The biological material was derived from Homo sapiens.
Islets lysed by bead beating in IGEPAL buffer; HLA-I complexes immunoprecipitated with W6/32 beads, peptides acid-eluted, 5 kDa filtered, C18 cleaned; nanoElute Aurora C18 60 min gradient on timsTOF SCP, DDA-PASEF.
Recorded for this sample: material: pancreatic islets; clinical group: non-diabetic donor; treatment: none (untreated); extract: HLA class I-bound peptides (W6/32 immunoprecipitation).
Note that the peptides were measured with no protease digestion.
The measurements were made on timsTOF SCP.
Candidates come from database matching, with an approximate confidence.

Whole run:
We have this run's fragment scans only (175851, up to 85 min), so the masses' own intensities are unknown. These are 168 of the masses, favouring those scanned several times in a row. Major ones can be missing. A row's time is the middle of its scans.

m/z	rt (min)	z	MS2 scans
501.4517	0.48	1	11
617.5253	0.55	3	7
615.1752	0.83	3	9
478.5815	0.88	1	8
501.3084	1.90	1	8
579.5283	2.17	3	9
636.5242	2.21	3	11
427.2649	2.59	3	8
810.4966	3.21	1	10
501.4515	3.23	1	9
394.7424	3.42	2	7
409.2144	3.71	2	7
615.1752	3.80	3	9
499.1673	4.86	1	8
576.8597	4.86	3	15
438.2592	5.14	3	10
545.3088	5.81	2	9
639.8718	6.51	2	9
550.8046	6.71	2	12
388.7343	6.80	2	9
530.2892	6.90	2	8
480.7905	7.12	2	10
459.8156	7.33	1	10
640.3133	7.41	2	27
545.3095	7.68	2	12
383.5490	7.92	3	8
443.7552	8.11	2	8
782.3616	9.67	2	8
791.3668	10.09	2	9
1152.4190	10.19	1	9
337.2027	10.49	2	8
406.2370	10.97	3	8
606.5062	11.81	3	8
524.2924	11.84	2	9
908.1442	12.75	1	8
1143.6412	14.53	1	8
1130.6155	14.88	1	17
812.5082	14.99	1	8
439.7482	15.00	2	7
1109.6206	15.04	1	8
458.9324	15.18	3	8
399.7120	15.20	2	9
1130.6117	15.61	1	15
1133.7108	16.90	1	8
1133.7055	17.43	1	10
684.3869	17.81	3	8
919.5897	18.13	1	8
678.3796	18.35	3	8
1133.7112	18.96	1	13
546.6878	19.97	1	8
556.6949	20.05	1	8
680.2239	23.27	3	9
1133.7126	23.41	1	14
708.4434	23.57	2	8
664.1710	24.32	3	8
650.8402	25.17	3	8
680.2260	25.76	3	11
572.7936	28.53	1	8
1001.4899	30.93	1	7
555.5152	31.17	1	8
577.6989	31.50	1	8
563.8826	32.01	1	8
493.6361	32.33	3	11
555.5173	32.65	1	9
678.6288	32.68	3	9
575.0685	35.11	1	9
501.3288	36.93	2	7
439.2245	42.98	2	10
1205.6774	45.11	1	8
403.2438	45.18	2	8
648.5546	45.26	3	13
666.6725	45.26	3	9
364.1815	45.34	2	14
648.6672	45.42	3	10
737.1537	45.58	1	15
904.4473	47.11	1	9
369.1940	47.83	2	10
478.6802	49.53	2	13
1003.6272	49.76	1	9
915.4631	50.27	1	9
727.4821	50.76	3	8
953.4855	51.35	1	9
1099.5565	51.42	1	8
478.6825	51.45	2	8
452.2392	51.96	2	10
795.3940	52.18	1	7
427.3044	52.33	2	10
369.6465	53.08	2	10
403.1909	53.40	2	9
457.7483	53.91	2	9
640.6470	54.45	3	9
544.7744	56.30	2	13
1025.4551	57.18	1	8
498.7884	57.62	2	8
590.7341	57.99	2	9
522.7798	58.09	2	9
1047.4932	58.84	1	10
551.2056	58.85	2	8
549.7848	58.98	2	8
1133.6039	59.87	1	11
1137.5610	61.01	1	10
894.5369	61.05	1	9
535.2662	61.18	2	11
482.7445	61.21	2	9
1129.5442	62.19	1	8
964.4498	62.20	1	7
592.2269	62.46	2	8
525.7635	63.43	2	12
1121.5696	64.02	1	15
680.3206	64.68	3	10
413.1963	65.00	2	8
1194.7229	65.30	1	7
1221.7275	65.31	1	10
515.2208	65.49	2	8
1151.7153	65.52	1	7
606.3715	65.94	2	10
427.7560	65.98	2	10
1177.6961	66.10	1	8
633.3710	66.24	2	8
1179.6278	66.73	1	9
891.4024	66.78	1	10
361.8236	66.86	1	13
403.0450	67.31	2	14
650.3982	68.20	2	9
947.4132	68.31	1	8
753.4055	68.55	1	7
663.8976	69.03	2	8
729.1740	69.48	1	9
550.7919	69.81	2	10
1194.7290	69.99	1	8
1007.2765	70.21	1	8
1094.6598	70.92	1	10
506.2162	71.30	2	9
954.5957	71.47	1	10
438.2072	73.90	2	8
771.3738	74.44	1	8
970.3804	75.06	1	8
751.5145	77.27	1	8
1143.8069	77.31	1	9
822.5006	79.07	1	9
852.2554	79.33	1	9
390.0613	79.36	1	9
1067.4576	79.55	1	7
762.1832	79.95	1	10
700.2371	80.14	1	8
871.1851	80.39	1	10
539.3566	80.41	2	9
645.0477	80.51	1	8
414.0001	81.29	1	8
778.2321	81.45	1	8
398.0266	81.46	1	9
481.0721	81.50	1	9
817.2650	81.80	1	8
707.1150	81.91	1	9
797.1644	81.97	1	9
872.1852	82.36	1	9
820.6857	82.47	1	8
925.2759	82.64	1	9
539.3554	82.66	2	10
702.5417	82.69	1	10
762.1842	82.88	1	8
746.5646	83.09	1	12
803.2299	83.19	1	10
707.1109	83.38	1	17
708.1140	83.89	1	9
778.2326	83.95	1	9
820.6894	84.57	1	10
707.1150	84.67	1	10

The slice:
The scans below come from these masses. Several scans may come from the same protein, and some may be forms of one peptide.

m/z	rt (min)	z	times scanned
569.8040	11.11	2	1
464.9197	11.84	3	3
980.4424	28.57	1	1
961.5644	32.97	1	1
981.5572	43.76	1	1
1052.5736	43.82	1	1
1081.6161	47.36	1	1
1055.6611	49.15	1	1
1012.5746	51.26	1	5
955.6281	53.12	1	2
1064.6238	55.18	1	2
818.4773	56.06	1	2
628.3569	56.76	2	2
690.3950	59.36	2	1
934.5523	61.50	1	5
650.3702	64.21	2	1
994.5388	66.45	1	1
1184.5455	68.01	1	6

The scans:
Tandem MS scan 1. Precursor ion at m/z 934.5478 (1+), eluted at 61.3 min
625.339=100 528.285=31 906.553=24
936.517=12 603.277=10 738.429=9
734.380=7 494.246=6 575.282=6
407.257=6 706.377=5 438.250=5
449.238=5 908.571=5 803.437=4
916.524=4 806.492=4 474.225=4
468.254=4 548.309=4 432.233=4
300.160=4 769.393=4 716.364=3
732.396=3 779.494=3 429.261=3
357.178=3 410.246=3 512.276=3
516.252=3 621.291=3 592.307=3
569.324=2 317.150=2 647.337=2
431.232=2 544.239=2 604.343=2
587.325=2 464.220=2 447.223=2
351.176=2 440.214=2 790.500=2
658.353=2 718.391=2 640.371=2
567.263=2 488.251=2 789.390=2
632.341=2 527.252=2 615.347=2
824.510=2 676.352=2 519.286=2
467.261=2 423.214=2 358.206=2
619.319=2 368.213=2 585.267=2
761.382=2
Explained peaks: 431.23: y4; 528.29: y5; 625.34: y6; 738.43: y7; 407.26: b4; 732.40: b7; 803.44: b8; 916.52: prec-H2O; 494.25: int. PPPMA
First choice: VPLPPPMAI
P(correct): 99%

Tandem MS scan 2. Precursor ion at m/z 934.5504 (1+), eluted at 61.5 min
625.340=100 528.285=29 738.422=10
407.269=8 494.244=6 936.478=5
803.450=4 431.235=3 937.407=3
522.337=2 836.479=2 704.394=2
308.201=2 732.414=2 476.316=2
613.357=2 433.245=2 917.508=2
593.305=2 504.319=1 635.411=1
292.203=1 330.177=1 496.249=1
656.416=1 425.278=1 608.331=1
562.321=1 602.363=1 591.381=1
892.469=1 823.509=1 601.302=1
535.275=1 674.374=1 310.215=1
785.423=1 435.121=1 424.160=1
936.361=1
The same precursor as scan 1 and at about the same time. Recurring here: scan 1's b8, y4, y5, y6 and y7.
Explained peaks: 431.24: y4; 528.29: y5; 625.34: y6; 738.42: y7; 310.22: b3; 407.27: b4; 504.32: b5; 732.41: b7; 803.45: b8; 917.51: prec-NH3; 308.20: int. PLP; 494.24: int. PPPMA
First choice: VPLPPPMAI
P(correct): 99%

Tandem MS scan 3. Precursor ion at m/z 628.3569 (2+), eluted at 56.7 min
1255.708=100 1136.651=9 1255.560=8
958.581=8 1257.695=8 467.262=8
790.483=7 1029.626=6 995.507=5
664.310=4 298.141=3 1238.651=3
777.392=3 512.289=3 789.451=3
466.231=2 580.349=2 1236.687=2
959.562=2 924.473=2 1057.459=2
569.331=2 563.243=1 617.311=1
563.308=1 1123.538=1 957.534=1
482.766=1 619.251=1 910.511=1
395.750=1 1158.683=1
Explained peaks: 467.26: y4; 580.35: y5; 790.48: y7; 395.75: y7²⁺; 958.58: y9; 1029.63: y10; 1158.68: y11; 298.14: b3; 466.23: b5; 789.45: b8; 512.29: b10²⁺; 1136.65: b11; 1255.71: prec
First choice: PEAPAPLLPHIT
P(correct): 99%

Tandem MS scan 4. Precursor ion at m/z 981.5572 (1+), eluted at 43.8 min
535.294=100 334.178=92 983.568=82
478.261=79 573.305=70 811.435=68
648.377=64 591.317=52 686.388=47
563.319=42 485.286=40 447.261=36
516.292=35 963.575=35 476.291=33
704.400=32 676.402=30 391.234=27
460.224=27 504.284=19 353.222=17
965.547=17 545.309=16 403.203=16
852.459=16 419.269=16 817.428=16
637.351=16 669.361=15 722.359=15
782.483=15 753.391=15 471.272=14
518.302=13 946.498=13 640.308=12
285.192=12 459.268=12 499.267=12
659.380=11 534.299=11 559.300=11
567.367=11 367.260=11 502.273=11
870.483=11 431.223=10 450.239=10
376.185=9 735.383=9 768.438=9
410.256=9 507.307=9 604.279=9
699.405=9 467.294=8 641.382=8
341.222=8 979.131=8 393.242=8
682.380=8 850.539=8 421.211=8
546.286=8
Explained peaks: 391.23: y3; 535.29: y5; 648.38: y6; 811.44: y7; 334.18: b3; 447.26: b4; 504.28: b5; 591.32: b6; 704.40: b7; 573.31: b6-H2O; 686.39: b7-H2O; 817.43: b8-H2O; 419.27: a4; 476.29: a5; 563.32: a6; 676.40: a7; 421.21: int. YIGS
First choice: GIYIGSIMK
P(correct): 99%

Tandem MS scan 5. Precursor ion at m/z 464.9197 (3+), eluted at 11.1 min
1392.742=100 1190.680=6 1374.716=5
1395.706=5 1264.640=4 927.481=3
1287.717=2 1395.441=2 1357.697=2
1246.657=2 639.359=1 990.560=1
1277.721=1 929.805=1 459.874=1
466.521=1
Explained peaks: 990.56: y8; 1190.68: y10; 1277.72: y11; 639.36: y11²⁺; 1246.66: b11; 1392.74: prec
First choice: DSSLRGKQRMSK
P(correct): 90%

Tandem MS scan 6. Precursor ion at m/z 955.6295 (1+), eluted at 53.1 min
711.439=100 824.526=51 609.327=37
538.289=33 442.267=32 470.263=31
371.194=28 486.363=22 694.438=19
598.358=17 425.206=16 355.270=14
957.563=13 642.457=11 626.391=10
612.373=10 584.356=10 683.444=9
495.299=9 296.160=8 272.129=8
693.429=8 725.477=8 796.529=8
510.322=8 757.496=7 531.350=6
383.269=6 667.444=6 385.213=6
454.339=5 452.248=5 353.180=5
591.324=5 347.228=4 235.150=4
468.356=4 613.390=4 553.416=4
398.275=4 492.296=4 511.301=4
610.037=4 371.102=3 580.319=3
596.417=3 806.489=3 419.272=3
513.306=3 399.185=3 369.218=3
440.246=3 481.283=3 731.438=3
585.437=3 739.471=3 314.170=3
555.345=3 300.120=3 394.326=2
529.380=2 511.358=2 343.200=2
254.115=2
Explained peaks: 486.36: y4; 585.44: y5; 642.46: y6; 314.17: b3; 371.19: b4; 470.26: b5; 598.36: b6; 711.44: b7; 824.53: b8; 468.36: y4-H2O; 739.47: y7-H2O; 353.18: b4-H2O; 452.25: b5-H2O; 693.43: b7-H2O; 343.20: a4; 442.27: a5; 683.44: a7; 796.53: a8; 272.13: int. VDG; 355.27: int. KLL; 398.28: int. GVKL; 454.34: int. VKLL
First choice: VVDGVKLLI
P(correct): 99%

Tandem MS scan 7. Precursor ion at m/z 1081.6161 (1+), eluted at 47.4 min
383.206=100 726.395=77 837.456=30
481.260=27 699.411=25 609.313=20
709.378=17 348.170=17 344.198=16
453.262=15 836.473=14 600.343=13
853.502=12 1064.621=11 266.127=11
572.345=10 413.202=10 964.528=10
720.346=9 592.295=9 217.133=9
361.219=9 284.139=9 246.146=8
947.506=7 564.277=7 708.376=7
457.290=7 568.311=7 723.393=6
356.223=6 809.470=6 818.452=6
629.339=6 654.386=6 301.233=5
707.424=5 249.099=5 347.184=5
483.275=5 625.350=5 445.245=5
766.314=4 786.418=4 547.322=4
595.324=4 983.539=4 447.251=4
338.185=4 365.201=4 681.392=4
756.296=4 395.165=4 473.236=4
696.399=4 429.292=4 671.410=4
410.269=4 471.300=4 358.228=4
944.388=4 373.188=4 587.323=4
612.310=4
Explained peaks: 246.15: y2; 383.21: y3; 629.34: y5; 726.40: y6; 356.22: b3; 600.34: b5; 699.41: b6; 836.47: b7; 964.53: b8; 365.20: y3-H2O; 612.31: y5-NH3; 709.38: y6-NH3; 681.39: b6-H2O; 818.45: b7-H2O; 947.51: b8-NH3; 572.35: a5; 671.41: a6; 266.13: int. HQ; 344.20: int. PFV; 473.24: int. EPFV; 481.26: int. PFVH; 609.31: int. PFVHQ
First choice: LLEPFVHQV
P(correct): 99%

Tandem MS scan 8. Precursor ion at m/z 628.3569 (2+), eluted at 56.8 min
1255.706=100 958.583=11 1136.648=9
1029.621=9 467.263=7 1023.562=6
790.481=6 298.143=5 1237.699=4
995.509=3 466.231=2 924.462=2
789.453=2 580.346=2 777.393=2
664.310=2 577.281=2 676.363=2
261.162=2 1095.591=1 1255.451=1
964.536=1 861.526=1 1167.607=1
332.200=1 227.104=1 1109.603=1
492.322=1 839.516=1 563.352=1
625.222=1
The same precursor as scan 3 and at about the same time. Shared peaks include scan 3's b5, b8, b11, y4, y5, y7, y9 and y10.
Explained peaks: 467.26: y4; 580.35: y5; 790.48: y7; 861.53: y8; 958.58: y9; 1029.62: y10; 227.10: b2; 298.14: b3; 466.23: b5; 676.36: b7; 789.45: b8; 1023.56: b10; 1136.65: b11; 1255.71: prec; 492.32: int. PAPLL
First choice: PEAPAPLLPHIT
P(correct): 99%

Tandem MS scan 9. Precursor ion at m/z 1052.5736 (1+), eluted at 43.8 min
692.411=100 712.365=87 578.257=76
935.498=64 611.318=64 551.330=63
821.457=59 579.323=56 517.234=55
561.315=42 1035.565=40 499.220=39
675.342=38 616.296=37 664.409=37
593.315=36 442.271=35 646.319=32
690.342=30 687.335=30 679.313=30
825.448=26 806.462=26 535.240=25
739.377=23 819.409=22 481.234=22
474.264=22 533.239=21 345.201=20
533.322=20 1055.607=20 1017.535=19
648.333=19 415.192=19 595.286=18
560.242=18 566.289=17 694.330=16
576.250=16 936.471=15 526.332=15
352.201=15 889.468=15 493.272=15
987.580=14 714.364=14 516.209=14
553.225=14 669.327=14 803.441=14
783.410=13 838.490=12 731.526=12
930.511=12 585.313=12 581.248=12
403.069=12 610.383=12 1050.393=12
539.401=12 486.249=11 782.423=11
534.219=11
Explained peaks: 474.26: y4; 611.32: y5; 712.37: y6; 825.45: y7; 442.27: b4; 579.32: b5; 692.41: b6; 821.46: b7; 935.50: b8; 561.32: b5-H2O; 803.44: b7-H2O; 551.33: a5; 664.41: a6; 352.20: int. LTH
First choice: NLLTHIENV
P(correct): 99%

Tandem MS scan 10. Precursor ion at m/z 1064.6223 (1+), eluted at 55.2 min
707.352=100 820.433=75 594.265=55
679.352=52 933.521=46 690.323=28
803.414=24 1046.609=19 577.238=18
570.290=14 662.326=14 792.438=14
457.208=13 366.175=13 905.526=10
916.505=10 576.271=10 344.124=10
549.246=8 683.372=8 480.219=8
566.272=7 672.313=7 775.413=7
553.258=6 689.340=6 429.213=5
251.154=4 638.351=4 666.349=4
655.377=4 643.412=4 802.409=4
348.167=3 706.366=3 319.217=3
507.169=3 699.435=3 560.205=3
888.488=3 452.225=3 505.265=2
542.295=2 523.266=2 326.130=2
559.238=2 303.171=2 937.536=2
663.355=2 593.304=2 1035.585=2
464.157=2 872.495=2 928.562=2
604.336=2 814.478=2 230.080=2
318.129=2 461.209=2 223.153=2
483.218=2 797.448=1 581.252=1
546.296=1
Explained peaks: 699.44: y6; 814.48: y7; 251.15: b2; 366.18: b3; 480.22: b4; 594.27: b5; 707.35: b6; 820.43: b7; 933.52: b8; 797.45: y7-NH3; 576.27: b5-H2O; 577.24: b5-NH3; 689.34: b6-H2O; 690.32: b6-NH3; 802.41: b7-H2O; 803.41: b7-NH3; 916.51: b8-NH3; 223.15: a2; 452.23: a4; 566.27: a5; 679.35: a6; 792.44: a7; 905.53: a8; 1046.61: prec-H2O; 230.08: int. DN; 344.12: int. DNN; 457.21: int. IDNN
First choice: HIDNNILLI
P(correct): 99%

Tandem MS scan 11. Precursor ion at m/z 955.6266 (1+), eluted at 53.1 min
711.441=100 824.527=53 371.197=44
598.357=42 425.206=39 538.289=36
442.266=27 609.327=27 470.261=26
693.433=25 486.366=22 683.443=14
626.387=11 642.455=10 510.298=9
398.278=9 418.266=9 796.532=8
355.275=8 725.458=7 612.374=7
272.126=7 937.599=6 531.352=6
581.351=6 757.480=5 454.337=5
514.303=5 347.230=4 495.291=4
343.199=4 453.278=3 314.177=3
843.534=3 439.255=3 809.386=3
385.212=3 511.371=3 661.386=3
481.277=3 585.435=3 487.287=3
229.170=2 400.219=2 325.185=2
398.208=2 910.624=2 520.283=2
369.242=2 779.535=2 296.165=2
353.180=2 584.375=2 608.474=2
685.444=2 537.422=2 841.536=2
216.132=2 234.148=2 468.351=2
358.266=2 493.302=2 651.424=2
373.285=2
The same precursor as scan 6 and at about the same time. Recurring here: that scan's b4, b5, b6, b7, b8, y4, y5 and y6.
Explained peaks: 358.27: y3; 486.37: y4; 585.44: y5; 642.46: y6; 757.48: y7; 371.20: b4; 470.26: b5; 598.36: b6; 711.44: b7; 824.53: b8; 468.35: y4-H2O; 353.18: b4-H2O; 693.43: b7-H2O; 343.20: a4; 442.27: a5; 683.44: a7; 796.53: a8; 937.60: prec-H2O; 272.13: int. VDG; 355.28: int. KLL; 398.28: int. GVKL; 400.22: int. DGVK; 454.34: int. VKLL
First choice: VVDGVKLLI
P(correct): 99%

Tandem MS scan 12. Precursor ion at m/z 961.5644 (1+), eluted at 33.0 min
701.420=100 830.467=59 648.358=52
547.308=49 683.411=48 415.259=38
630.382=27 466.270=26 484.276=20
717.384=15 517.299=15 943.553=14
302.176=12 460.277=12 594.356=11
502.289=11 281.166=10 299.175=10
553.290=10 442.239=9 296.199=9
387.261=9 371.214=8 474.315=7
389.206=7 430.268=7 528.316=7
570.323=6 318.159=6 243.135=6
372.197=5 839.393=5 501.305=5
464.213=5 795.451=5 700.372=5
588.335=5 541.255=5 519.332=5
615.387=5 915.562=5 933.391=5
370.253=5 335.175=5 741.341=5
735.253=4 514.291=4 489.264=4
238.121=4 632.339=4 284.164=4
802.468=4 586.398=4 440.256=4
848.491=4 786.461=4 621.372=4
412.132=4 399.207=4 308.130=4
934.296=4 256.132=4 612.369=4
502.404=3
Explained peaks: 460.28: y4; 547.31: y5; 648.36: y6; 415.26: b4; 502.29: b5; 630.38: b6; 701.42: b7; 830.47: b8; 243.14: y2-H2O; 484.28: b5-H2O; 612.37: b6-H2O; 683.41: b7-H2O; 387.26: a4; 802.47: a8; 943.55: prec-H2O; 284.16: int. SIT-H2O; 302.18: int. SIT; 389.21: int. SITS; 430.27: int. ITSK
First choice: ISITSKAEL
P(correct): 99%

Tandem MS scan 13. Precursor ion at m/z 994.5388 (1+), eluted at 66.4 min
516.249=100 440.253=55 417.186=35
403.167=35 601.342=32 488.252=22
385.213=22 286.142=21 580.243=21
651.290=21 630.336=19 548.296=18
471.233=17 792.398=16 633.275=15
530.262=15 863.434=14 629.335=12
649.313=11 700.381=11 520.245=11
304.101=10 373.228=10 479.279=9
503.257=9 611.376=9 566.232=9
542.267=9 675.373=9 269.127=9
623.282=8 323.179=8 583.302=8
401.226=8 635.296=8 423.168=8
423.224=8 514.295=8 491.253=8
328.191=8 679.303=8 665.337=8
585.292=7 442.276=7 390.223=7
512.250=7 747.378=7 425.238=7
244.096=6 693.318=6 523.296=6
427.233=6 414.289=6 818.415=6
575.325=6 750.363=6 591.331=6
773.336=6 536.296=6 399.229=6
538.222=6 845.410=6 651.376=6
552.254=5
Explained peaks: 328.19: b3; 385.21: b4; 516.25: b5; 629.34: b6; 792.40: b7; 863.43: b8; 488.25: a5; 601.34: a6; 286.14: int. LDG; 304.10: int. DGM; 417.19: int. LDGM
First choice: VLDGMIYAI
P(correct): 99%

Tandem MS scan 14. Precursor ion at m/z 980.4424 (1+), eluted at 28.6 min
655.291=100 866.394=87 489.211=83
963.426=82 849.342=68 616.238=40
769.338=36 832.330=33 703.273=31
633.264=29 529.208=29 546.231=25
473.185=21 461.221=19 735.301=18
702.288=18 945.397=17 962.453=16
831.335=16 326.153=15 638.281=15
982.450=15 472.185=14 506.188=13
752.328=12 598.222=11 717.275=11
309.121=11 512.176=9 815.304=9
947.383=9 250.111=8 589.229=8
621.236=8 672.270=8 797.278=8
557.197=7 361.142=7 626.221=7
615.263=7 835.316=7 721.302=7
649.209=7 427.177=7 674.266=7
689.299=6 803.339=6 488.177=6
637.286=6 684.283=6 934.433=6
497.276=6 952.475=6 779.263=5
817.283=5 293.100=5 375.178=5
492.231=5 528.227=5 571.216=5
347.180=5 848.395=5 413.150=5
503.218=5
Explained peaks: 492.23: y5; 655.29: y6; 769.34: y7; 866.39: y8; 489.21: b4; 546.23: b5; 633.26: b6; 849.34: b8; 637.29: y6-H2O; 472.19: b4-NH3; 528.23: b5-H2O; 529.21: b5-NH3; 616.24: b6-NH3; 702.29: b7-H2O; 703.27: b7-NH3; 831.34: b8-H2O; 461.22: a4; 361.14: int. GSSE
First choice: NPNYGSSEL
P(correct): 99%

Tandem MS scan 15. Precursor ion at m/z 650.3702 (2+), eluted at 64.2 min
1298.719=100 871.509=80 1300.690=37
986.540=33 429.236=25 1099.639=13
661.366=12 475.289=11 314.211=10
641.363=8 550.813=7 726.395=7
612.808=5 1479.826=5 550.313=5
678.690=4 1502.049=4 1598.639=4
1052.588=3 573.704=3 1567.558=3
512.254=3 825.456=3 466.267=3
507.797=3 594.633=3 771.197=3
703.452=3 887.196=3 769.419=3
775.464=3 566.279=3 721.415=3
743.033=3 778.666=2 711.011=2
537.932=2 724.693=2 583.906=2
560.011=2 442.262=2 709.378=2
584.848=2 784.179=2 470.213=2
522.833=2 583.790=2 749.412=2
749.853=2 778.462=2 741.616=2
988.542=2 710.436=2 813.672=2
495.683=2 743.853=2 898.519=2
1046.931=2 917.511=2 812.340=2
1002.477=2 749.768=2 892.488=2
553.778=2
Explained peaks: 475.29: y4; 661.37: y5; 871.51: y7; 986.54: y8; 1099.64: y9; 550.31: y9²⁺; 314.21: b3; 429.24: b4; 825.46: b7; 641.36: prec-H2O²⁺; 512.25: int. DPLW
First choice: SLLDPLWTLNK
P(correct): 90%

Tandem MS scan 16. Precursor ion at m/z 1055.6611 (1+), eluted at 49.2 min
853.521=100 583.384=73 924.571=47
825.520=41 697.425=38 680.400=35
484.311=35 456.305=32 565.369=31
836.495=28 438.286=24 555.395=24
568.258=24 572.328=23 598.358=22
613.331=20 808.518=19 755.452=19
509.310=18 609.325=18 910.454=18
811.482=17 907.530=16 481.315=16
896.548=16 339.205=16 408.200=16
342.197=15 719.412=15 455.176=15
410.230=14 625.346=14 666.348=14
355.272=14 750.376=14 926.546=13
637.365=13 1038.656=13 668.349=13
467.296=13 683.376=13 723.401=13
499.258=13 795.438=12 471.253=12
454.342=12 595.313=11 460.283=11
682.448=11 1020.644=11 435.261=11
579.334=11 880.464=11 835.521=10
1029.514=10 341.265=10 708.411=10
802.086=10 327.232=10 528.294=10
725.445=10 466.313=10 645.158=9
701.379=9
Explained peaks: 572.33: y6; 701.38: y7; 355.27: b3; 484.31: b4; 583.38: b5; 697.43: b6; 853.52: b8; 924.57: b9; 683.38: y7-H2O; 565.37: b5-H2O; 680.40: b6-NH3; 835.52: b8-H2O; 836.50: b8-NH3; 907.53: b9-NH3; 555.40: a5; 825.52: a8; 896.55: a9; 1038.66: prec-NH3
First choice: KLLEVNGVAL
P(correct): 99%

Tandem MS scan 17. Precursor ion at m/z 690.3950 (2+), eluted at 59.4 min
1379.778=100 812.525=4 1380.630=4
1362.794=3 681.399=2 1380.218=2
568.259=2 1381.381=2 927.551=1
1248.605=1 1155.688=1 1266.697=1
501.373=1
Explained peaks: 501.37: y4; 812.53: y7; 927.55: y8; 1155.69: y10; 568.26: b5; 681.40: prec-H2O²⁺; 1379.78: prec
First choice: (pyro)-QLLDDPDVKIKL
P(correct): 90%

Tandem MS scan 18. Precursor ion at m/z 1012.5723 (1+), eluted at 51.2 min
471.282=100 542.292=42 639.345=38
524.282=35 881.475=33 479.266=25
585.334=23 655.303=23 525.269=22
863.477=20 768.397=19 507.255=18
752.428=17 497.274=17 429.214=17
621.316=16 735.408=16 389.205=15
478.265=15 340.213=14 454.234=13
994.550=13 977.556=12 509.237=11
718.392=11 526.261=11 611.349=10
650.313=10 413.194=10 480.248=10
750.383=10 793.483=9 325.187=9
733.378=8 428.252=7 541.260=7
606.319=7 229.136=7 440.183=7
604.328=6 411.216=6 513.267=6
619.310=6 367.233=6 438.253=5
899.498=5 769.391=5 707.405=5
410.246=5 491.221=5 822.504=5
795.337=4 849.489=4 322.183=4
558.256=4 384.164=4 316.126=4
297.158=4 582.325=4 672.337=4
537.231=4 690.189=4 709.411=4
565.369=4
Explained peaks: 471.28: y4; 585.33: y5; 899.50: y8; 428.25: b4; 542.29: b5; 639.35: b6; 752.43: b7; 881.48: b8; 768.40: y7-H2O; 769.39: y7-NH3; 410.25: b4-H2O; 411.22: b4-NH3; 524.28: b5-H2O; 525.27: b5-NH3; 735.41: b7-NH3; 863.48: b8-H2O; 611.35: a6; 994.55: prec-H2O; 316.13: int. NSN; 325.19: int. NPI; 429.21: int. INSN; 454.23: int. NPIE
First choice: IINSNPIEL
P(correct): 99%

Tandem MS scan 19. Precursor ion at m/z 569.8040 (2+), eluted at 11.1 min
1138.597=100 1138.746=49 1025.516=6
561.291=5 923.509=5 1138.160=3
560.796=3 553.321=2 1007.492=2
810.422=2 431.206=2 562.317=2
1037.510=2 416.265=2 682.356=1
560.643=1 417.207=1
Explained peaks: 416.27: y3; 553.32: y4; 682.36: y5; 810.42: y6; 923.51: y7; 1007.49: b8; 417.21: b7-H2O²⁺; 560.80: prec-H2O²⁺; 561.29: prec-NH3²⁺; 1138.60: prec
First choice: SQLQEHQRI
P(correct): 90%

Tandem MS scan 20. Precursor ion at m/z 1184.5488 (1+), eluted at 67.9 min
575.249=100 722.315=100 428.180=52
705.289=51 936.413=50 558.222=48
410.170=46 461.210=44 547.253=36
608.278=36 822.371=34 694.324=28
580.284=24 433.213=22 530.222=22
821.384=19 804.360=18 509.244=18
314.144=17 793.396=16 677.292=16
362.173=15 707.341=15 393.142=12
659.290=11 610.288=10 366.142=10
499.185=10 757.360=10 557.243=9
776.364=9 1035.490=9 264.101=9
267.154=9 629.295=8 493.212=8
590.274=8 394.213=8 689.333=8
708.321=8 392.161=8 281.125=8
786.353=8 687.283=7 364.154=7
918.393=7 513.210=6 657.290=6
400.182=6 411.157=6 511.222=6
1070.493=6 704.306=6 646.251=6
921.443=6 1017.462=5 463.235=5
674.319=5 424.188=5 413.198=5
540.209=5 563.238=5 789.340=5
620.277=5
Explained peaks: 364.15: y3; 610.29: y5; 757.36: y6; 1070.49: y9; 428.18: b4; 575.25: b5; 722.32: b6; 821.38: b7; 936.41: b8; 1035.49: b9; 557.24: b5-H2O; 558.22: b5-NH3; 704.31: b6-H2O; 705.29: b6-NH3; 804.36: b7-NH3; 918.39: b8-H2O; 1017.46: b9-H2O; 400.18: a4; 547.25: a5; 694.32: a6; 793.40: a7; 362.17: int. FVD; 394.21: int. FFV; 424.19: int. EFF; 461.21: int. PSEF; 509.24: int. FFVD; 511.22: int. SEFF; 608.28: int. PSEFF; 707.34: int. PSEFFV
First choice: NPSEFFVDVM
P(correct): 99%

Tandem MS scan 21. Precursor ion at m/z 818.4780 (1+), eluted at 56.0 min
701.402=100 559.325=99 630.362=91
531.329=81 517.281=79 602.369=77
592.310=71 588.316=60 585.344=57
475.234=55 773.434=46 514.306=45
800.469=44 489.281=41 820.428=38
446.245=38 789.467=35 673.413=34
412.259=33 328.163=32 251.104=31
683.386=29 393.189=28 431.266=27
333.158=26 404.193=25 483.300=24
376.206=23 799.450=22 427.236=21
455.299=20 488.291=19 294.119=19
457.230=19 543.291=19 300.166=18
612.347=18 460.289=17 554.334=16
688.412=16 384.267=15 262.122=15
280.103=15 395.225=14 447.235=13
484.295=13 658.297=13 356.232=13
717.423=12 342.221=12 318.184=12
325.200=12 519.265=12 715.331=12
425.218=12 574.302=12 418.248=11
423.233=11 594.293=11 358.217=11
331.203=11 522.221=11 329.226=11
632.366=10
Explained peaks: 592.31: y7; 431.27: b4; 488.29: b5; 559.33: b6; 630.36: b7; 701.40: b8; 612.35: b7-H2O; 683.39: b8-H2O; 460.29: a5; 531.33: a6; 602.37: a7; 673.41: a8; 800.47: prec-H2O; 262.12: int. FGG; 318.18: int. LFG; 333.16: int. FGGA
First choice: LLFGGAAAV
P(correct): 99%

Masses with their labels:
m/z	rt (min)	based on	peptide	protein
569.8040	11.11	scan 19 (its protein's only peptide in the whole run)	SQLQEHQRI	ZNF224 (or a close relative) (rests on one peptide)
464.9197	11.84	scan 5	DSSLRGKQRMSK	PTPN23
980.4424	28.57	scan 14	NPNYGSSEL	AADAC
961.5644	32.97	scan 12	ISITSKAEL	PTPN23
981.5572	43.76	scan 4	GIYIGSIMK	DVL3 (or a close relative)
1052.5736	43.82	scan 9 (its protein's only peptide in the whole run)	NLLTHIENV	PHF20L1 (rests on one peptide)
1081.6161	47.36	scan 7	LLEPFVHQV	IP6K2
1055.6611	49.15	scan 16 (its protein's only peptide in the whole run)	KLLEVNGVAL	SCRIB (rests on one peptide)
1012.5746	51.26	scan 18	IINSNPIEL	TMEM131
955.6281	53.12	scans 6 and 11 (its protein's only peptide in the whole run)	VVDGVKLLI	CKB (rests on one peptide)
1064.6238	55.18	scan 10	HIDNNILLI	TMEM131
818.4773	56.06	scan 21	LLFGGAAAV	BCL2L13
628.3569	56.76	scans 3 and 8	PEAPAPLLPHIT	BCL2L13
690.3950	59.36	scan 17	(pyro)-QLLDDPDVKIKL	AADAC
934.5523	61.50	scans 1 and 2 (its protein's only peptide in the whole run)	VPLPPPMAI	TRIO (rests on one peptide)
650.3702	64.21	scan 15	SLLDPLWTLNK	PTPN23
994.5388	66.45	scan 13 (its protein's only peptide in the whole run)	VLDGMIYAI	KLHL28 (rests on one peptide)
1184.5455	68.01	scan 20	NPSEFFVDVM	DVL3 (or a close relative)

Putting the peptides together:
- Scans 3, 8 and 21: 2 peptides of Bcl-2-like protein 13 (BCL2L13, Q9BXK5). These scans cover residues 339-350 and 461-469 of its 485 residues.
- Scans 4 and 20: 2 peptides of Segment polarity protein dishevelled homolog DVL-3 (DVL3, Q92997). These scans cover residues 275-283 and 707-716 of its 716 residues. Each could also come from a close relative.
- Scans 5, 12 and 15: 3 peptides of Tyrosine-protein phosphatase non-receptor type 23 (PTPN23, Q9H3S7). These scans cover residues 483-491, 1591-1602 and 1625-1635 of its 1636 residues.
- Scans 10 and 18: 2 peptides of Transmembrane protein 131 (TMEM131, Q92545). These scans cover residues 513-521 and 569-577 of its 1883 residues.
- Scans 14 and 17: 2 peptides of Arylacetamide deacetylase (AADAC, P22760). These scans cover residues 201-212 and 299-307 of its 399 residues.